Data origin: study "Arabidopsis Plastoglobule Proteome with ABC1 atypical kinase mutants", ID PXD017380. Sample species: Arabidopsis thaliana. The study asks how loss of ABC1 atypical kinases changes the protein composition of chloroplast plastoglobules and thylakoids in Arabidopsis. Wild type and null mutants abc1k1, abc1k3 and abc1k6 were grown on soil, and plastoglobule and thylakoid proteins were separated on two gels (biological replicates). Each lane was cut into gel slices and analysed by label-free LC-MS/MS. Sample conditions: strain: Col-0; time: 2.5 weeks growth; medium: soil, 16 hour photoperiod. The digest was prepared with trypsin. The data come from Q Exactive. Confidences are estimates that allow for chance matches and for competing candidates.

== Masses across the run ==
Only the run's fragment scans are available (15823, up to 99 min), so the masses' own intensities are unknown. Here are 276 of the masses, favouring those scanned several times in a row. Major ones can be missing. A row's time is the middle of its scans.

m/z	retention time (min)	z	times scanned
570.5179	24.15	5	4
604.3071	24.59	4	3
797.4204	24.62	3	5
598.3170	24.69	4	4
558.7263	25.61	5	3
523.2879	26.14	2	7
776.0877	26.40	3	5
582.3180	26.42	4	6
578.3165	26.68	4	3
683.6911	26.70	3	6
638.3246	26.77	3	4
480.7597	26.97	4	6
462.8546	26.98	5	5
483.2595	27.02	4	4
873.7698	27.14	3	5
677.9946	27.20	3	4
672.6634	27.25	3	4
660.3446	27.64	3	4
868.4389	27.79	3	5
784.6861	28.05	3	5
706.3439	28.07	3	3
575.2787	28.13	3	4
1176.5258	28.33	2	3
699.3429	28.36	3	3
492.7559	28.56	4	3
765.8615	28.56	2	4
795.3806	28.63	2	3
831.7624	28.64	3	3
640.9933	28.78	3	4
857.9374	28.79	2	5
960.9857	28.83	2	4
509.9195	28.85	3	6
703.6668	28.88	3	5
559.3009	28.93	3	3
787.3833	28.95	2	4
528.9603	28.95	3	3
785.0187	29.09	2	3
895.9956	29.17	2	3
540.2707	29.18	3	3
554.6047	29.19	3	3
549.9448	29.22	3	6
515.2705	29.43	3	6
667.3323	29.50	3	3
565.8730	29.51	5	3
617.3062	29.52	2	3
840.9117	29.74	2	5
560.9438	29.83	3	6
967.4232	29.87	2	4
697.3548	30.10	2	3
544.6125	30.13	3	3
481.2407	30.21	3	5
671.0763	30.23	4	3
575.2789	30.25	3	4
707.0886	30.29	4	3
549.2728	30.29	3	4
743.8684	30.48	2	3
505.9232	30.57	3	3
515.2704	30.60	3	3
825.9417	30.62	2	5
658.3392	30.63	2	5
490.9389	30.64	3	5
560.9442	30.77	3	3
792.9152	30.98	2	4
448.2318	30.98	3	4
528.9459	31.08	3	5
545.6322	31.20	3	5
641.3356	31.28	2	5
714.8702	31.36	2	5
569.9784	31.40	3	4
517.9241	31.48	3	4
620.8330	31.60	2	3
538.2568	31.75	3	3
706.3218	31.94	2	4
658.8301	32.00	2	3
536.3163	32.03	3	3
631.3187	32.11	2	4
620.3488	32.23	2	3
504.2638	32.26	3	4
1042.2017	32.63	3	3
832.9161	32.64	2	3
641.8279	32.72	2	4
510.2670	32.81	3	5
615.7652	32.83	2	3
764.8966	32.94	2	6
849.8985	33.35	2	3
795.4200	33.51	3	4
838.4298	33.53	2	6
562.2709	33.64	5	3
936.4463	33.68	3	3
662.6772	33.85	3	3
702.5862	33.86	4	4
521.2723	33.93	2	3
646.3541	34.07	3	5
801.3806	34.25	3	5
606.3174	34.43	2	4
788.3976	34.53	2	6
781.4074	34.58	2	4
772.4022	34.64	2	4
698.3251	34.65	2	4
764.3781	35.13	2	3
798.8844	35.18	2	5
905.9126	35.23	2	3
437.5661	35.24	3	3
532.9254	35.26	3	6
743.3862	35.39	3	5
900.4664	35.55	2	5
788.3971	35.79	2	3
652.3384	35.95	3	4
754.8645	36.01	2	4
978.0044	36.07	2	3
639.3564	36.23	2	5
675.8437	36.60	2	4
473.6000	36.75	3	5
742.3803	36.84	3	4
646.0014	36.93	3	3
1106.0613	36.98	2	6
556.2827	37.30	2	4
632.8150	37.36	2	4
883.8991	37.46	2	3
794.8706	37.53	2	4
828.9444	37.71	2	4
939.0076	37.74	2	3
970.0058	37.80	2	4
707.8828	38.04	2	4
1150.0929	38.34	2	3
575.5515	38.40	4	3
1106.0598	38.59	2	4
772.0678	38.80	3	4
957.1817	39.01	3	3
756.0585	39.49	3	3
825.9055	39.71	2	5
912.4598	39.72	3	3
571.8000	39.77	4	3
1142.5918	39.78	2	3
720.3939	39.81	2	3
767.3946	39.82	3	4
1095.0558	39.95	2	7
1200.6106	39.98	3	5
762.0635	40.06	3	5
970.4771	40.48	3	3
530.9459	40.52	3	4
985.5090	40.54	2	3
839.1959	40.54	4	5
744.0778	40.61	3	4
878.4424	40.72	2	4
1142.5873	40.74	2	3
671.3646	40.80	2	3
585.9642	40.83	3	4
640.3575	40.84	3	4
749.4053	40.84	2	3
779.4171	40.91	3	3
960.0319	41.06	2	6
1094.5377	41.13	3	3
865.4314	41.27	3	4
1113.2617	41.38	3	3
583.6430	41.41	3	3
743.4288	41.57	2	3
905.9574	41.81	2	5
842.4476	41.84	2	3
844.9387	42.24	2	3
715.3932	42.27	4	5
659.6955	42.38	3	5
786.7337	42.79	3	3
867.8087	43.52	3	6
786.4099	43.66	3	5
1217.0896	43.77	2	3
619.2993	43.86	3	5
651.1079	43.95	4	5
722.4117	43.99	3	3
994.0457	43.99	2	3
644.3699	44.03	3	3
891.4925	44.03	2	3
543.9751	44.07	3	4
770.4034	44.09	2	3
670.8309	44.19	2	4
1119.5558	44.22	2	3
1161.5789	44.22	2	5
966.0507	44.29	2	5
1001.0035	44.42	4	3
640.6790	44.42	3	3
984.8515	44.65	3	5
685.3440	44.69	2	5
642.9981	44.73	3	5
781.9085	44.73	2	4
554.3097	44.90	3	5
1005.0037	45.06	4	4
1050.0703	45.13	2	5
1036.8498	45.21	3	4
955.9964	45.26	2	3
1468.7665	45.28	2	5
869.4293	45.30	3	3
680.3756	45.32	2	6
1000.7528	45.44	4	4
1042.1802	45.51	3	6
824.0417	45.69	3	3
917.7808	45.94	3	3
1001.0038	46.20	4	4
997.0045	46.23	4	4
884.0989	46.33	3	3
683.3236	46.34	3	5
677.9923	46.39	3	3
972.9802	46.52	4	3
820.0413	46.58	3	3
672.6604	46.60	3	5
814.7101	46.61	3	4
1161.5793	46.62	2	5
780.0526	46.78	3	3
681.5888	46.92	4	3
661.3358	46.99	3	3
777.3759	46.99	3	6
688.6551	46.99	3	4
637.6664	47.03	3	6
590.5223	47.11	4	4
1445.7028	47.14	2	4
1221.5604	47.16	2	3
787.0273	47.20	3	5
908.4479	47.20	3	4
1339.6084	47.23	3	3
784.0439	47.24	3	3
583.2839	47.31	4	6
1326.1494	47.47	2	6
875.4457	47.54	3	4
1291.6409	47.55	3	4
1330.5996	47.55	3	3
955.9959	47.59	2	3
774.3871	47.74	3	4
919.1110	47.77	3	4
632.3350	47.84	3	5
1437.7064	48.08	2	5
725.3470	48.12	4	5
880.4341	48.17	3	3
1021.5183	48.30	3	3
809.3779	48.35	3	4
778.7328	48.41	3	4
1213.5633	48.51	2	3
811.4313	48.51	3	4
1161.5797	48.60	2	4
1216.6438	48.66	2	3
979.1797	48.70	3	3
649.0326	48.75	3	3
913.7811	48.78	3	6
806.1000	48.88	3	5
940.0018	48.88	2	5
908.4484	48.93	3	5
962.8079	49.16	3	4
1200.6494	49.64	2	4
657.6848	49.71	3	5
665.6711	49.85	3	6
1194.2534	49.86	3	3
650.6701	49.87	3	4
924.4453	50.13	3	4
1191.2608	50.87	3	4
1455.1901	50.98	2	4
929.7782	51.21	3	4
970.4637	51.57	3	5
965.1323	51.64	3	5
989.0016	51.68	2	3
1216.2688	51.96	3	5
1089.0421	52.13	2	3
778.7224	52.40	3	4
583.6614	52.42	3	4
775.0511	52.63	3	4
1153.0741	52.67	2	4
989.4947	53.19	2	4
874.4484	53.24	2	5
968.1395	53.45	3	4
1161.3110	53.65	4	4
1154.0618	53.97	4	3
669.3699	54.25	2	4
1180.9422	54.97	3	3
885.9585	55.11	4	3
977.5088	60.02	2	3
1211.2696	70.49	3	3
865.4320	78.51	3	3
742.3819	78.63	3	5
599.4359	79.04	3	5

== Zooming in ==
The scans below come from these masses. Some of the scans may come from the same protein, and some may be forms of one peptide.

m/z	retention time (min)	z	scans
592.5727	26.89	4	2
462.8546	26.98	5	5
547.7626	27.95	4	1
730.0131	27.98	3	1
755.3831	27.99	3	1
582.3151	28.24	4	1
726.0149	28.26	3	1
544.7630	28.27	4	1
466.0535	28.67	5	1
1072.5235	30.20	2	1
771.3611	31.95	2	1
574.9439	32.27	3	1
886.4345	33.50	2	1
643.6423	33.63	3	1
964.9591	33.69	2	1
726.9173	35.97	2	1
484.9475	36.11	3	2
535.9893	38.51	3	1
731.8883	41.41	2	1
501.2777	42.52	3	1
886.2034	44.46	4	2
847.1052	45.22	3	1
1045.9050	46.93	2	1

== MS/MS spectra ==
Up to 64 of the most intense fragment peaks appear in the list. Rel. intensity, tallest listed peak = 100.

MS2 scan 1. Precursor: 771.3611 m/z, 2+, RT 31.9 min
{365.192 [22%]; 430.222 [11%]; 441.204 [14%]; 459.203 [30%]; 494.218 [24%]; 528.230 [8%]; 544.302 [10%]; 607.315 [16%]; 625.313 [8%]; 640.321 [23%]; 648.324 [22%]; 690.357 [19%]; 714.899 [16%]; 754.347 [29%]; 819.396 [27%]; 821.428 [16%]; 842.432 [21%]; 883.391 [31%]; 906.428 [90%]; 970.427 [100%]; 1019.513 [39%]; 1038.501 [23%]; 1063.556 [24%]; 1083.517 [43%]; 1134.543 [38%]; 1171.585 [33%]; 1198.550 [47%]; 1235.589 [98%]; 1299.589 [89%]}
Hits:
- IETDLSEM[Oxidation]IEAM[Oxidation]K (prob. 0.99)
Annotated peaks: 365.192 y3; 607.315 y5; 754.347 y6; 883.391 y7; 970.427 y8; 1083.517 y9; 1198.550 y10; 1299.589 y11; 459.203 b4; 690.357 y6-CH4SO; 819.396 y7-CH4SO; 906.428 y8-CH4SO; 1019.513 y9-CH4SO; 1134.543 y10-CH4SO; 1235.589 y11-CH4SO; 441.204 b4-H2O

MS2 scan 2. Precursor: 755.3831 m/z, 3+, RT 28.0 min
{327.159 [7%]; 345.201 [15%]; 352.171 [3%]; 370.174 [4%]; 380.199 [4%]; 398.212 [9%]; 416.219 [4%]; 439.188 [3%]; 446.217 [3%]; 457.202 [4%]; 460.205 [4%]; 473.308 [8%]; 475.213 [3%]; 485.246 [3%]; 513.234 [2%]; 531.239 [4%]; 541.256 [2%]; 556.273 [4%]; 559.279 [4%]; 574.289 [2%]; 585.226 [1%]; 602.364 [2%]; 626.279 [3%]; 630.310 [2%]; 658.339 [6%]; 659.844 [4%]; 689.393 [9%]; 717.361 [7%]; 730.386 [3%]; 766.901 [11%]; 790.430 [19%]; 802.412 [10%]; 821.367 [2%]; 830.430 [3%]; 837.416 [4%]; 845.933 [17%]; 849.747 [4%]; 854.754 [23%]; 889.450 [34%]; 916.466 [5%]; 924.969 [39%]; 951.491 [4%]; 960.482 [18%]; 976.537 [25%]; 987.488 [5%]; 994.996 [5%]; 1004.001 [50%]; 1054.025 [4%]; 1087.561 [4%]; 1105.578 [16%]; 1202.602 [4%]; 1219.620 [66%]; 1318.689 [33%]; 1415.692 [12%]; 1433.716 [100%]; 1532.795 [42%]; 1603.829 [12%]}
Hits:
- ASVSAASSAVDVNESVTSEKPTK (prob. 0.99)
Annotated peaks: 473.308 y4; 602.364 y5; 689.393 y6; 345.201 y6++; 790.430 y7; 976.537 y9; 1105.578 y10; 1219.620 y11; 1318.689 y12; 659.844 y12++; 1433.716 y13; 717.361 y13++; 1532.795 y14; 766.901 y14++; 1603.829 y15; 802.412 y15++; 845.933 y16++; 889.450 y17++; 924.969 y18++; 1004.001 y20++; 416.219 b5; 574.289 b7; 960.482 b20++; 1087.561 y10-H2O; 1202.602 y11-NH3; 1415.692 y13-H2O; 837.416 y16-NH3++; 916.466 y18-NH3++; 951.491 y19-H2O++; 994.996 y20-H2O++; 398.212 b5-H2O; 556.273 b7-H2O

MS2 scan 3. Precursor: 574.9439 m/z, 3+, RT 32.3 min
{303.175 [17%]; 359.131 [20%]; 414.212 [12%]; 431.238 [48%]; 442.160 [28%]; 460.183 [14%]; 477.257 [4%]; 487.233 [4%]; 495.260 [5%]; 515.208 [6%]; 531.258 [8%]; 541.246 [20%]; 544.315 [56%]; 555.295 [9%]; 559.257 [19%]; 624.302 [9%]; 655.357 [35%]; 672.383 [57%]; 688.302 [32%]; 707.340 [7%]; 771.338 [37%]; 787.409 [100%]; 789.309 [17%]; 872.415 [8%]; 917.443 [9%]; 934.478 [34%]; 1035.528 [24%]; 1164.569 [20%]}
Hits:
- P[Oxidation]GGMTVETFDQLQQR (prob. 0.60)
- PGGM[Oxidation]TVETFDQLQQR (prob. 0.35)
The site of the modification is ambiguous.
Annotated peaks (top candidate): 303.175 y2; 431.238 y3; 544.315 y4; 672.383 y5; 787.409 y6; 934.478 y7; 1035.528 y8; 1164.569 y9; 460.183 b5; 559.257 b6; 688.302 b7; 414.212 y3-NH3; 655.357 y5-NH3; 917.443 y7-NH3; 541.246 b6-H2O; 771.338 b8-H2O; 531.258 a6

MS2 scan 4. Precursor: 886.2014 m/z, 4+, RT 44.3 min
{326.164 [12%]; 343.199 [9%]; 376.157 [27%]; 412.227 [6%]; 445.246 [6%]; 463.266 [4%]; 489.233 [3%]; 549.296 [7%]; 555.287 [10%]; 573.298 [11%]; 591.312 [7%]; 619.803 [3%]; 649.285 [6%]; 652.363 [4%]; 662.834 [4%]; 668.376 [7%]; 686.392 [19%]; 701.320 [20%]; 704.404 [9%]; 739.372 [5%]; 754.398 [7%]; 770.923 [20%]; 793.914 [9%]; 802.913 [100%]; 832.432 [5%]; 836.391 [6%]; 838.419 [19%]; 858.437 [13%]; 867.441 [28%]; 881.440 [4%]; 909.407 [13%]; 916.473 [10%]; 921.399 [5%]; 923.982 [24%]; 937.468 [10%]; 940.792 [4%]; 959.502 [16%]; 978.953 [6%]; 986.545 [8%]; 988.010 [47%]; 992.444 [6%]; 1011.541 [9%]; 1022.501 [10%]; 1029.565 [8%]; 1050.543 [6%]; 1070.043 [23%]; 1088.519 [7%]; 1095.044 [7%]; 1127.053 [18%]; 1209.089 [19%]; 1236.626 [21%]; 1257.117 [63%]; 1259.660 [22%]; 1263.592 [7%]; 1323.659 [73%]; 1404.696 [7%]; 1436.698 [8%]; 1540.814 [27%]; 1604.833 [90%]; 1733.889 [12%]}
Hits:
- IQTFTLPDLPYDYGALEPAISGEIM[Oxidation]QIHHQK (prob. 0.98)
Annotated peaks: 412.227 y3; 549.296 y4; 937.468 y7; 1050.543 y8; 1236.626 y10; 1323.659 y11; 754.398 y13++; 1604.833 y14; 802.913 y14++; 1733.889 y15; 867.441 y15++; 923.982 y16++; 959.502 y17++; 988.010 y18++; 1127.053 y20++; 1257.117 y22++; 838.419 y22+++; 343.199 b3; 591.312 b5; 704.404 b6; 916.473 b8; 1029.565 b9; 1404.696 b12; 1259.660 y11-CH4SO; 770.923 y14-CH4SO++; 793.914 y14-H2O++; 858.437 y15-H2O++; 573.298 b5-H2O; 686.392 b6-H2O; 1011.541 b9-H2O; 489.233 internal-DLPY; 701.320 internal-PDLPYD

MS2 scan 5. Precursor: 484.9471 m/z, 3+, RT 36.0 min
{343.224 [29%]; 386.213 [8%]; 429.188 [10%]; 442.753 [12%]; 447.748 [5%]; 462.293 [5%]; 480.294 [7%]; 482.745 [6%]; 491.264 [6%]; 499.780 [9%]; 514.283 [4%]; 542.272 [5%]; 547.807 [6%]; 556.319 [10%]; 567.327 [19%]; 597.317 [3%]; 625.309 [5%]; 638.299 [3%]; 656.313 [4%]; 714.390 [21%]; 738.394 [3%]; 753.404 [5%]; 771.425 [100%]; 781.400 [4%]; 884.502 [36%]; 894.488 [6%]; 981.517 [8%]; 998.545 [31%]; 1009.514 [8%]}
Hits:
- ELVLNLGFSHPVK (prob. 0.99)
Annotated peaks: 480.294 y4; 567.327 y5; 714.390 y6; 771.425 y7; 386.213 y7++; 884.502 y8; 442.753 y8++; 998.545 y9; 499.780 y9++; 556.319 y10++; 753.404 y7-H2O; 981.517 y9-NH3; 491.264 y9-NH3++; 547.807 y10-NH3++; 429.188 internal-GFSH

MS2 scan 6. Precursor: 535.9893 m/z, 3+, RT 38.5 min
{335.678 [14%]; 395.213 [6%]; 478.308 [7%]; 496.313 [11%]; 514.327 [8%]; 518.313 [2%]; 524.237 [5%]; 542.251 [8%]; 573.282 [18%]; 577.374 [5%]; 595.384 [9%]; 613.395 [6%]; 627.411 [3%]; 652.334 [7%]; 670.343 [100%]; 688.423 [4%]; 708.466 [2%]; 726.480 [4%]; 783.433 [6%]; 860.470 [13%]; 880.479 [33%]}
Hits:
- VLVTTVIPLPPAEEK (prob. 0.90)
Annotated peaks: 573.282 y5; 670.343 y6; 335.678 y6++; 783.433 y7; 880.479 y8; 514.327 b5; 613.395 b6; 726.480 b7; 652.334 y6-H2O; 496.313 b5-H2O; 595.384 b6-H2O; 708.466 b7-H2O; 524.237 internal-PPAEE

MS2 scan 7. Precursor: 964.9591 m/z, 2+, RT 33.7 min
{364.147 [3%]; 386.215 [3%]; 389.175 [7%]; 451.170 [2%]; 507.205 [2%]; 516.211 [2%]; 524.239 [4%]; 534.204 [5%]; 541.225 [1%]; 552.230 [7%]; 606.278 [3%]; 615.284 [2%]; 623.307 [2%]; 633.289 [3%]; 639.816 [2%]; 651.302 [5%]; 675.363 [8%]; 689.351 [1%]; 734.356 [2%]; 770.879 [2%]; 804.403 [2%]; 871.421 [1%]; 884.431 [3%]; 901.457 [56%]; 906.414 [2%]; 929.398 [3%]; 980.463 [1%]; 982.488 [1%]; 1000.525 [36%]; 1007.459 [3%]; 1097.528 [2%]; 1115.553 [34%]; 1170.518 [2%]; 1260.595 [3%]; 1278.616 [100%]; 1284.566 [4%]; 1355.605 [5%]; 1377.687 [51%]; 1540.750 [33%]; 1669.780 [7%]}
Hits:
- TSAEYVYDVPEGWKER (prob. 0.99)
Annotated peaks: 675.363 y5; 804.403 y6; 901.457 y7; 1000.525 y8; 1115.553 y9; 1278.616 y10; 639.816 y10++; 1377.687 y11; 689.351 y11++; 1540.750 y12; 770.879 y12++; 1669.780 y13; 552.230 b5; 651.302 b6; 929.398 b8; 884.431 y7-NH3; 1260.595 y10-H2O; 633.289 b6-H2O; 524.239 a5; 623.307 a6

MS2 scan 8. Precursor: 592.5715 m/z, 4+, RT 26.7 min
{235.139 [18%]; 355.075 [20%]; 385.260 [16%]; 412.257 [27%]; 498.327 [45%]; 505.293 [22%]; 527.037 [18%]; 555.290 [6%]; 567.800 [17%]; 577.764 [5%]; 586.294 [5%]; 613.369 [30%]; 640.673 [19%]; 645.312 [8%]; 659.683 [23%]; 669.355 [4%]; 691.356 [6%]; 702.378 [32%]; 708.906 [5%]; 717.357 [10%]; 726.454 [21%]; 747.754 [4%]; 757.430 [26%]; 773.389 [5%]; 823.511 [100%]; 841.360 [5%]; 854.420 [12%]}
Hits:
- VYK[Carbamidomethyl]GPDHPHEAQKPLDLPIR (prob. 0.30)
Annotated peaks: 385.260 y3; 613.369 y5; 726.454 y6; 823.511 y7; 412.257 y7++; 708.906 y12++; 757.430 y13++; 505.293 y13+++; 640.673 y17+++; 702.378 y18+++; 527.037 y18++++; 717.357 b6; 854.420 b7; 691.356 internal-PHEAQK

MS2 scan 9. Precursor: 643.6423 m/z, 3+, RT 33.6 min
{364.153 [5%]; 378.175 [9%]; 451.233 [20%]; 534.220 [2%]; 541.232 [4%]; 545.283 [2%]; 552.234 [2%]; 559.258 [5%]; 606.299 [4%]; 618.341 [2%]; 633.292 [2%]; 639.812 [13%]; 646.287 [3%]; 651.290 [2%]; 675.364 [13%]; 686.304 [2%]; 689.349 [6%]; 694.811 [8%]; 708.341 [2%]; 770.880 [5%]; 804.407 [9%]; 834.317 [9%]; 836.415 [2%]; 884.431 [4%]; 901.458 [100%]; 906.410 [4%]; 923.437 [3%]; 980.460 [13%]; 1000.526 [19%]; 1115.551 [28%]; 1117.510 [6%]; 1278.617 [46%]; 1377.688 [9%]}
Same neutral mass as scan 7, at another charge and at about the same time. The peaks in common include that scan's y7, y8, y9, y10, y10++, y11, y11++ and y12++.
Hits:
- TSAEYVYDVPEGWKER (prob. 0.99)
Annotated peaks: 618.341 y4; 675.364 y5; 804.407 y6; 901.458 y7; 451.233 y7++; 1000.526 y8; 1115.551 y9; 1278.617 y10; 639.812 y10++; 1377.688 y11; 689.349 y11++; 770.880 y12++; 552.234 b5; 884.431 y7-NH3; 534.220 b5-H2O; 633.292 b6-H2O; 364.153 internal-AEY; 541.232 internal-YVYD

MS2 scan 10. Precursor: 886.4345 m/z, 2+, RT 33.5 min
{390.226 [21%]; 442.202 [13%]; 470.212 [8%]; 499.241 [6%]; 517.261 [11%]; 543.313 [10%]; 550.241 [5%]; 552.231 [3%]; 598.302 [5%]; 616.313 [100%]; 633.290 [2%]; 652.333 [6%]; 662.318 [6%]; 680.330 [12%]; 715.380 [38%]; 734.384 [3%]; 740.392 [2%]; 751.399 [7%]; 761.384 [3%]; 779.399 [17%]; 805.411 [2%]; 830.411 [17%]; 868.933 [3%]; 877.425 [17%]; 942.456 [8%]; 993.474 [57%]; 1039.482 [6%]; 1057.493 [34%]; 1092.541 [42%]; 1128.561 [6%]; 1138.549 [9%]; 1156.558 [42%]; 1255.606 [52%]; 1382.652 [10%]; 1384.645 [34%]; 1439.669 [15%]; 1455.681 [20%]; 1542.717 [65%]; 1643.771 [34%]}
Hits:
- KTSAEYVYDVPEGWK (prob. 0.99)
Annotated peaks: 616.313 y5; 715.380 y6; 830.411 y7; 993.474 y8; 1092.541 y9; 1255.606 y10; 1384.645 y11; 1455.681 y12; 1542.717 y13; 1643.771 y14; 517.261 b5; 680.330 b6; 779.399 b7; 942.456 b8; 1057.493 b9; 1156.558 b10; 1382.652 b12; 1439.669 b13; 598.302 y5-H2O; 662.318 b6-H2O; 761.384 b7-H2O; 1039.482 b9-H2O; 1138.549 b10-H2O; 652.333 a6; 751.399 a7; 1128.561 a10; 877.425 precursor-H2O++

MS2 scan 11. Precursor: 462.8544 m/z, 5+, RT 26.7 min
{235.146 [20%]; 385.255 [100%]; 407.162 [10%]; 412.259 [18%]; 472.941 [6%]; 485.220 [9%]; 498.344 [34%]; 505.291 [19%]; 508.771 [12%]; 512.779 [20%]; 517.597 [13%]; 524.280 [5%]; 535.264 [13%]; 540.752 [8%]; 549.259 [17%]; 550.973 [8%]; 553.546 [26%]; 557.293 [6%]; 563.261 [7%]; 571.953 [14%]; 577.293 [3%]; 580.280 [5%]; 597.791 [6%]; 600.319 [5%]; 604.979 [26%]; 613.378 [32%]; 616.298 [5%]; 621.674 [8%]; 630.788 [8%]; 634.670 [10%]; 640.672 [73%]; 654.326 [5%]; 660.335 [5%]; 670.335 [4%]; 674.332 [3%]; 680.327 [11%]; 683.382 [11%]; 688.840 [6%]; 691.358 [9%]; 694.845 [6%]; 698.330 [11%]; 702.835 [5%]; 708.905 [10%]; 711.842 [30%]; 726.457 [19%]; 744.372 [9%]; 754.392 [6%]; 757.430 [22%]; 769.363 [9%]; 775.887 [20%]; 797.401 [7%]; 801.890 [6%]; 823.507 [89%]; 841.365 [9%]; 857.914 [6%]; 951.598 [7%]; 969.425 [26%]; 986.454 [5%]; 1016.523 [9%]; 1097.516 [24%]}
Hits:
- VYKGPDHPHEAQKPLDLPIR (prob. 0.99)
Annotated peaks: 385.255 y3; 498.344 y4; 613.378 y5; 726.457 y6; 823.507 y7; 412.259 y7++; 951.598 y8; 708.905 y12++; 472.941 y12+++; 757.430 y13++; 505.291 y13+++; 550.973 y14+++; 621.674 y16+++; 640.672 y17+++; 683.382 y18+++; 660.335 b6; 797.401 b7; 616.298 b11++; 680.327 b12++; 744.372 b13++; 604.979 b16+++; 235.146 a2; 563.261 internal-PHEAQ; 691.358 internal-PHEAQK

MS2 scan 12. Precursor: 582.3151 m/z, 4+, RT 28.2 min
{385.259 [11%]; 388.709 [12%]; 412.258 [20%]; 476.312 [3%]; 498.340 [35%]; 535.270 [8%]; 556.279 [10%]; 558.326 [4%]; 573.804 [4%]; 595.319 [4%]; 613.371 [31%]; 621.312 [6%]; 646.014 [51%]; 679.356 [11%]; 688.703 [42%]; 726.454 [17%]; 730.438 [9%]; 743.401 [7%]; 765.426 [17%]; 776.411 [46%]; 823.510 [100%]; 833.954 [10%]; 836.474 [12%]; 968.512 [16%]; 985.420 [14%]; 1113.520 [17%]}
Hits:
- VYKGPDHPH[Oxidation]EAQKPLDLPIR (prob. 0.35)
- VYKGPDHP[Oxidation]HEAQKPLDLPIR (prob. 0.25)
- VYKGPDH[Oxidation]PHEAQKPLDLPIR (prob. 0.05)
The site of the modification is ambiguous.
Annotated peaks (top candidate): 385.259 y3; 498.340 y4; 613.371 y5; 726.454 y6; 823.510 y7; 412.258 y7++; 476.312 y8++; 765.426 y13++; 833.954 y14++; 968.512 y17++; 646.014 y17+++; 688.703 y18+++

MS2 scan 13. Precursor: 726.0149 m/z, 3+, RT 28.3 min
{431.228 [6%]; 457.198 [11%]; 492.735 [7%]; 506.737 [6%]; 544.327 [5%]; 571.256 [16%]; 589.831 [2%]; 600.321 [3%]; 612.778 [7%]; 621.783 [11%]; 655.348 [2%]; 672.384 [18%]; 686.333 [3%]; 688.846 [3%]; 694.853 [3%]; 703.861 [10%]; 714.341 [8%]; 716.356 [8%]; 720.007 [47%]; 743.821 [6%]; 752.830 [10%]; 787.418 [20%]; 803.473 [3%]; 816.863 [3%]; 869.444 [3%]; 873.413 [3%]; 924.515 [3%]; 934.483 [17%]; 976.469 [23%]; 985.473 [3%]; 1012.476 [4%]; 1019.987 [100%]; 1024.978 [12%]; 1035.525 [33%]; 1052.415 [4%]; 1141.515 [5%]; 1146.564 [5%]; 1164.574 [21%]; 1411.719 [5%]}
Hits:
- HSGRP[Oxidation]GGM[Oxidation]TVETFDQLQQR (prob. 0.65)
Annotated peaks: 431.228 y3; 544.327 y4; 672.384 y5; 787.418 y6; 934.483 y7; 1035.525 y8; 1164.574 y9; 976.469 y17++; 1019.987 y18++; 457.198 b9++; 1012.476 b10; 506.737 b10++; 1141.515 b11; 571.256 b11++; 621.783 b12++; 752.830 b14++; 816.863 b15++; 873.413 b16++; 655.348 y5-NH3; 1146.564 y9-H2O; 612.778 b12-H2O++; 743.821 b14-H2O++; 720.007 precursor-H2O+++

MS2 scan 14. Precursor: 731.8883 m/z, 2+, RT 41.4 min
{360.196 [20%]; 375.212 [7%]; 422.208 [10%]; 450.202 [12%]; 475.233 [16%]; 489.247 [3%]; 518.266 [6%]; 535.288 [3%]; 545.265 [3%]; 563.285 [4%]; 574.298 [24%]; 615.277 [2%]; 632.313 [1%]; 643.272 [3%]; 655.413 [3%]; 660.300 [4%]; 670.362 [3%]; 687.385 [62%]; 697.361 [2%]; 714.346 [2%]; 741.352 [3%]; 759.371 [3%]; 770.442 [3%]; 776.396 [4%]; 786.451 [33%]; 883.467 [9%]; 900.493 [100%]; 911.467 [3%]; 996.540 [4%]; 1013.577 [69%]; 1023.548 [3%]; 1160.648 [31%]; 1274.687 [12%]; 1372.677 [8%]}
Hits: unassigned
A peptide near this m/z would explain some peaks: SSSLQSHTSNFLNVLVDANR (3+), giving 360.196 y3; 574.298 y5; 786.451 y7; 900.493 y8; 1013.577 y9; 1160.648 y10; 1274.687 y11

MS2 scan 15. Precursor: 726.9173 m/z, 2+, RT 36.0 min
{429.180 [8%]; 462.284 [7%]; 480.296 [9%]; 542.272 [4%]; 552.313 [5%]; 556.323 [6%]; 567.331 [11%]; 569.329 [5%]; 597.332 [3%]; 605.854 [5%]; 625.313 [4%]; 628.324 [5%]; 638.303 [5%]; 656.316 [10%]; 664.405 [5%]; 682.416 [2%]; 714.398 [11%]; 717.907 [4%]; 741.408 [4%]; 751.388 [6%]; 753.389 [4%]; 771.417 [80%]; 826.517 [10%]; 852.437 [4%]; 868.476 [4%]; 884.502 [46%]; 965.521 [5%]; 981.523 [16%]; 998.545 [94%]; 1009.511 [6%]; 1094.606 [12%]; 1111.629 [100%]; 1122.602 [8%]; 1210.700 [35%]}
Same neutral mass as scan 5, in a different charge state and at about the same time. The peaks in common include that scan's y4, y5, y6, y7, y8, y9 and y10++.
Hits:
- ELVLNLGFSHPVK (prob. 0.99)
Annotated peaks: 480.296 y4; 567.331 y5; 714.398 y6; 771.417 y7; 884.502 y8; 998.545 y9; 1111.629 y10; 556.323 y10++; 1210.700 y11; 605.854 y11++; 569.329 b5; 682.416 b6; 462.284 y4-H2O; 981.523 y9-NH3; 1094.606 y10-NH3; 664.405 b6-H2O; 717.907 precursor-H2O++

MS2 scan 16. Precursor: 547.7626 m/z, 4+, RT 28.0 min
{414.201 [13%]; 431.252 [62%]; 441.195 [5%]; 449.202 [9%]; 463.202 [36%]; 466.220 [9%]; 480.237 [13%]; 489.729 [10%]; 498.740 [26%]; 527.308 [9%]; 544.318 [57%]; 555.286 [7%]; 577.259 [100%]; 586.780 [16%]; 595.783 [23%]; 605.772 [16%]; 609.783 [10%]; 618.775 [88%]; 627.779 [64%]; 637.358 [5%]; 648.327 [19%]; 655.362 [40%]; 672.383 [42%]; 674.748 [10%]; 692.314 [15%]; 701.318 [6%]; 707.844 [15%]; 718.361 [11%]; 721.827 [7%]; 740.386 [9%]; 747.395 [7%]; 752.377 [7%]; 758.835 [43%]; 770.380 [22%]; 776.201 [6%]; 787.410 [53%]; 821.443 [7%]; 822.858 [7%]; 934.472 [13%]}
Hits:
- HS[Formyl]GRPGGM[Oxidation]TVETFDQLQQR (prob. 0.15)
- [Formyl]-HSGRP[Oxidation]GGMTVETFDQLQQR (prob. 0.10)
- [Formyl]-HSGRPGGM[Oxidation]TVETFDQLQQR (prob. 0.10)
The site of the modification is ambiguous.
Annotated peaks (top candidate): 544.318 y4; 672.383 y5; 787.410 y6; 934.472 y7; 466.220 b4; 463.202 b9++; 577.259 b11++; 627.779 b12++; 701.318 b13++; 758.835 b14++; 822.858 b15++; 655.362 y5-NH3; 770.380 y6-NH3; 618.775 b12-H2O++; 692.314 b13-H2O++

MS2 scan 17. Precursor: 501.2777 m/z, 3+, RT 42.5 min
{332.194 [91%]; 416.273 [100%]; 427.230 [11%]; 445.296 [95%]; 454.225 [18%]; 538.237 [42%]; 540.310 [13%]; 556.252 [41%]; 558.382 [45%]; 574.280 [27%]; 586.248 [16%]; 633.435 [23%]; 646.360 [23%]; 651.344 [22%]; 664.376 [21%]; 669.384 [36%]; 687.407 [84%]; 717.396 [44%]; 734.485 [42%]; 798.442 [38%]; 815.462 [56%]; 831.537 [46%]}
Hits:
- ELTETLQEIIGAGK (prob. 0.90)
Annotated peaks: 332.194 y4; 687.407 y7; 815.462 y8; 574.280 b5; 669.384 y7-H2O; 798.442 y8-NH3; 556.252 b5-H2O

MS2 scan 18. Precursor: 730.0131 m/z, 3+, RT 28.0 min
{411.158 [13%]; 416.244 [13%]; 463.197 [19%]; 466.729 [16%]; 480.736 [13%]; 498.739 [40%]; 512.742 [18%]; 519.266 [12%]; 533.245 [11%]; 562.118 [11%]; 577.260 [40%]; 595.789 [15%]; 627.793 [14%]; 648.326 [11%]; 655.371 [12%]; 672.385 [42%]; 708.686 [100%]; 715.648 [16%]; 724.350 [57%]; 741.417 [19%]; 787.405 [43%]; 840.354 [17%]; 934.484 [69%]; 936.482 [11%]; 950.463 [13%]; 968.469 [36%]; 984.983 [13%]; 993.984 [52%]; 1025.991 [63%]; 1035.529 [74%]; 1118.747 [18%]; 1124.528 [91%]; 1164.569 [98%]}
Hits:
- HS[Formyl]GRPGGM[Oxidation]TVETFDQLQQR (prob. 0.20)
- HS[Formyl]GRP[Oxidation]GGMTVETFDQLQQR (prob. 0.15)
The site of the modification is ambiguous.
Annotated peaks (top candidate): 672.385 y5; 787.405 y6; 934.484 y7; 1035.529 y8; 1164.569 y9; 968.469 y17++; 1025.991 y18++; 463.197 b9++; 512.742 b10++; 577.260 b11++; 627.793 b12++; 936.482 y17-CH4SO++; 708.686 precursor-CH4SO+++; 724.350 precursor-NH3+++

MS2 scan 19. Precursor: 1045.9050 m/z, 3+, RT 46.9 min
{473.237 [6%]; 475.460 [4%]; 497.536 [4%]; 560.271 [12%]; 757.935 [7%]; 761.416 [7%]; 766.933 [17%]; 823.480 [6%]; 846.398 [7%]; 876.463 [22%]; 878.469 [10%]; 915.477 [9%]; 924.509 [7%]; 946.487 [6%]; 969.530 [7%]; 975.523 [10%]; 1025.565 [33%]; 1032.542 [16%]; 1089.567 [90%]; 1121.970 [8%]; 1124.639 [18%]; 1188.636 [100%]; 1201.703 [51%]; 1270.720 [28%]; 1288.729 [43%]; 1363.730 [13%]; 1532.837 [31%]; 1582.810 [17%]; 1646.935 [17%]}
Hits:
- VAGGLTLEHPLISPFIDSVVGGVDTVM[Oxidation]GLPK selected as M+1 (prob. 0.80)
- VAGGLTLEHPLISPFIDSVVGGVDTVMGLP[Oxidation]K selected as M+1 (prob. 0.05)
The site of the modification is ambiguous.
Annotated peaks (top candidate): 761.416 y7; 876.463 y8; 1032.542 y10; 1089.567 y11; 1188.636 y12; 878.469 b9; 975.523 b10; 1201.703 b12; 1288.729 b13; 1532.837 b15; 766.933 b15++; 823.480 b16++; 924.509 b18++; 1025.565 y11-CH4SO; 1124.639 y12-CH4SO; 1270.720 b13-H2O; 757.935 b15-H2O++; 915.477 b18-H2O++; 560.271 internal-PFIDS

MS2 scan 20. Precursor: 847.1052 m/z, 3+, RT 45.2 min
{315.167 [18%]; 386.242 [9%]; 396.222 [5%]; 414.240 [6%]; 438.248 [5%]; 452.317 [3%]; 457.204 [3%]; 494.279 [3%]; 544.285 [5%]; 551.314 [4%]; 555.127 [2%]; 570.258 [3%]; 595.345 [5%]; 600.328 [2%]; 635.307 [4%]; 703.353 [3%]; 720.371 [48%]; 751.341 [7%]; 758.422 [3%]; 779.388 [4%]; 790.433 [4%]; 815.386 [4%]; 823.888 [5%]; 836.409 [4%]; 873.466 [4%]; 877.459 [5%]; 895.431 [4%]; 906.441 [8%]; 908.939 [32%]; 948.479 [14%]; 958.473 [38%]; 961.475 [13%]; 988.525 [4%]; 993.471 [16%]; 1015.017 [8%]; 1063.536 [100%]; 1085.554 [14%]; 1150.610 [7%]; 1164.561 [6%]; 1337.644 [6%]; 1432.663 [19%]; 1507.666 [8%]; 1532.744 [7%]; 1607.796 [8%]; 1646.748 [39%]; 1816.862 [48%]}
Hits:
- GGSLVPLVGIDVW[Dioxidation]EHAYYLQYK (prob. 0.85)
Annotated peaks: 551.314 y4; 877.459 y6; 948.479 y7; 1085.554 y8; 1432.663 y10; 1646.748 y12; 823.888 y12++; 1816.862 y14; 908.939 y14++; 958.473 y15++; 1015.017 y16++; 1063.536 y17++; 315.167 b4; 414.240 b5; 815.386 y12-NH3++; 396.222 b5-H2O; 386.242 a5

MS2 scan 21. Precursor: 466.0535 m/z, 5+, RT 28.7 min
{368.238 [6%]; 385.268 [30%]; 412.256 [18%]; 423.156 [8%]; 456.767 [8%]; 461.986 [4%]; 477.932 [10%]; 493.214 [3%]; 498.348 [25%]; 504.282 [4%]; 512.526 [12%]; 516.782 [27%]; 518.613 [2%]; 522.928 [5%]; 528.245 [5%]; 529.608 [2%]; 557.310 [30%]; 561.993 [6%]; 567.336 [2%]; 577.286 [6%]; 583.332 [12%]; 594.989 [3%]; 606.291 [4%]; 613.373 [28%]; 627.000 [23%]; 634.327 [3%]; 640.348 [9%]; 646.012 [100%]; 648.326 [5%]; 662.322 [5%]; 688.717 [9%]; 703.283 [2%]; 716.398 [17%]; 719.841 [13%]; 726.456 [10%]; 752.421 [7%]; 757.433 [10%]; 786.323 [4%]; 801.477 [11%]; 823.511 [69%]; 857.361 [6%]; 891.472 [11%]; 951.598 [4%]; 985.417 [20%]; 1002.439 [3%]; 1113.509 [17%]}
Relative to scan 11, this peptide measures about 16.00 Da heavier. Shared peaks include scan 11's y4, y5, y6, y7, y7++, y8 and y13++. Shifted by that mass, divided by the ion's charge: scan 11's y16+++ to 627.000, y17+++ to 646.012, y18+++ to 688.717.
Hits:
- VYKGPDH[Oxidation]PHEAQKPLDLPIR (prob. 0.50)
- VYKGP[Oxidation]DHPHEAQKPLDLPIR (prob. 0.10)
- VYKGPDHPH[Oxidation]EAQKPLDLPIR (prob. 0.05)
The site of the modification is ambiguous.
Annotated peaks (top candidate): 498.348 y4; 613.373 y5; 726.456 y6; 823.511 y7; 412.256 y7++; 951.598 y8; 757.433 y13++; 891.472 y15++; 627.000 y16+++; 646.012 y17+++; 688.717 y18+++; 368.238 y3-NH3; 567.336 y10-NH3++

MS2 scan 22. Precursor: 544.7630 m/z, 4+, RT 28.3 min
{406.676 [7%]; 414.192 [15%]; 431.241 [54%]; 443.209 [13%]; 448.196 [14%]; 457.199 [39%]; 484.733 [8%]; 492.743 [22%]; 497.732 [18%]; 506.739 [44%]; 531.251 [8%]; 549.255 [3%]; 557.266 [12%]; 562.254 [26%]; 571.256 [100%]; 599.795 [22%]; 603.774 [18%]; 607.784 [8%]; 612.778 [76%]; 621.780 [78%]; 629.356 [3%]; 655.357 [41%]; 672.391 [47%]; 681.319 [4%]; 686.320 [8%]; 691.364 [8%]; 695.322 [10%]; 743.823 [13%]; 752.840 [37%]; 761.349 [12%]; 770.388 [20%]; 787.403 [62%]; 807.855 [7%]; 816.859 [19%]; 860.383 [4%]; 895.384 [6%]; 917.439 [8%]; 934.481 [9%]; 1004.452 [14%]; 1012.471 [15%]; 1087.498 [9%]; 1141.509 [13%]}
Hits:
- HSGRP[Oxidation]GGM[Oxidation]TVETFDQLQQR (prob. 0.55)
- H[Oxidation]SGRP[Oxidation]GGMTVETFDQLQQR (prob. 0.15)
The site of the modification is ambiguous.
Annotated peaks (top candidate): 431.241 y3; 672.391 y5; 787.403 y6; 934.481 y7; 406.676 b8++; 457.199 b9++; 1012.471 b10; 506.739 b10++; 1141.509 b11; 571.256 b11++; 621.780 b12++; 695.322 b13++; 752.840 b14++; 816.859 b15++; 655.357 y5-NH3; 770.388 y6-NH3; 917.439 y7-NH3; 895.384 b9-H2O; 448.196 b9-H2O++; 497.732 b10-H2O++; 562.254 b11-H2O++; 612.778 b12-H2O++; 686.320 b13-H2O++; 743.823 b14-H2O++; 807.855 b15-H2O++

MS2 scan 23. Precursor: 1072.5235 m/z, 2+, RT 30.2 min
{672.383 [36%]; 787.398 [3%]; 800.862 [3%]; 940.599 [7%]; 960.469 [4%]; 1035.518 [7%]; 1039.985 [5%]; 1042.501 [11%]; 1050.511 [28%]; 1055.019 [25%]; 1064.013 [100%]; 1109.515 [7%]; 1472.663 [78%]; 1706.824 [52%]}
Hits:
- HSGRPGGMTVETFDQLQQR (prob. 0.90)
Annotated peaks: 672.383 y5; 787.398 y6; 1035.518 y8; 1706.824 y15; 960.469 y17++; 1109.515 b11; 1472.663 b14; 800.862 b15++; 1064.013 precursor-NH3++

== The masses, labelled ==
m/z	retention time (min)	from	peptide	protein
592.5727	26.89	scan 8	VYK[Carbamidomethyl]GPDHPHEAQKPLDLPIR (only a guess)	RPL13, if the peptide is right
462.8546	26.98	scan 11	VYKGPDHPHEAQKPLDLPIR	RPL13
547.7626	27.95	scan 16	HS[Formyl]GRPGGM[Oxidation]TVETFDQLQQR (only a guess)	RPL13, if the peptide is right
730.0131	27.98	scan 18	HS[Formyl]GRPGGM[Oxidation]TVETFDQLQQR (only a guess)	RPL13, if the peptide is right
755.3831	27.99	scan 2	ASVSAASSAVDVNESVTSEKPTK	ISPF
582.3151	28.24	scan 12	VYKGPDHPH[Oxidation]EAQKPLDLPIR (only a guess)	RPL13, if the peptide is right
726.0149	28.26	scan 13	HSGRP[Oxidation]GGM[Oxidation]TVETFDQLQQR (uncertain)	RPL13, if the peptide is right
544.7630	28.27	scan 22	HSGRP[Oxidation]GGM[Oxidation]TVETFDQLQQR (uncertain)	RPL13, if the peptide is right
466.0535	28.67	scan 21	VYKGPDH[Oxidation]PHEAQKPLDLPIR (uncertain)	RPL13, if the peptide is right
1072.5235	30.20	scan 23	HSGRPGGMTVETFDQLQQR	RPL13
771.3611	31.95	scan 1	IETDLSEM[Oxidation]IEAM[Oxidation]K	At5g13450
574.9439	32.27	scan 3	P[Oxidation]GGMTVETFDQLQQR (site uncertain)	RPL13
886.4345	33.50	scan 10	KTSAEYVYDVPEGWK	At3g63540
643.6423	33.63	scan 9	TSAEYVYDVPEGWKER	At3g63540
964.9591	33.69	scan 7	TSAEYVYDVPEGWKER	At3g63540
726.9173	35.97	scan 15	ELVLNLGFSHPVK	RPL6
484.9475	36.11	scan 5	ELVLNLGFSHPVK	RPL6
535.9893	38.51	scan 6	VLVTTVIPLPPAEEK	At5g13450
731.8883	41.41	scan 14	unassigned	-
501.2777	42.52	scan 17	ELTETLQEIIGAGK	At5g13450
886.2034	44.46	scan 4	IQTFTLPDLPYDYGALEPAISGEIM[Oxidation]QIHHQK	MSD1
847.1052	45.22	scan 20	GGSLVPLVGIDVW[Dioxidation]EHAYYLQYK	MSD1
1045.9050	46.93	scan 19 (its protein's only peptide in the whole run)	VAGGLTLEHPLISPFIDSVVGGVDTVM[Oxidation]GLPK selected as M+1 (site uncertain)	Maf-like protein (A0A1P8BDL4) (rests on one peptide)

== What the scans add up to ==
- Scans 1, 6 and 17: 3 peptides of ATP synthase subunit O, mitochondrial (At5g13450, Q96251). These scans cover residues 77-89 and 161-189 of its 238 residues.
- Scans 3, 11 and 23: 3 peptides of Large ribosomal subunit protein uL13c (RPL13, Q9SYL9). These scans cover residues 167-185 and 214-233 of its 241 residues. Scans 8, 12, 13, 16, 18, 21 and 22 may belong here too.
- Scans 4 and 20: 2 peptides of Superoxide dismutase [Mn] 1, mitochondrial (MSD1, O81235). These scans cover residues 28-58 and 182-203 of its 231 residues.
- Scans 7, 9 and 10: 2 peptides of Thylakoid lumenal 19 kDa protein, chloroplastic (At3g63540, P82658). These scans cover residues 81-97 of its 229 residues.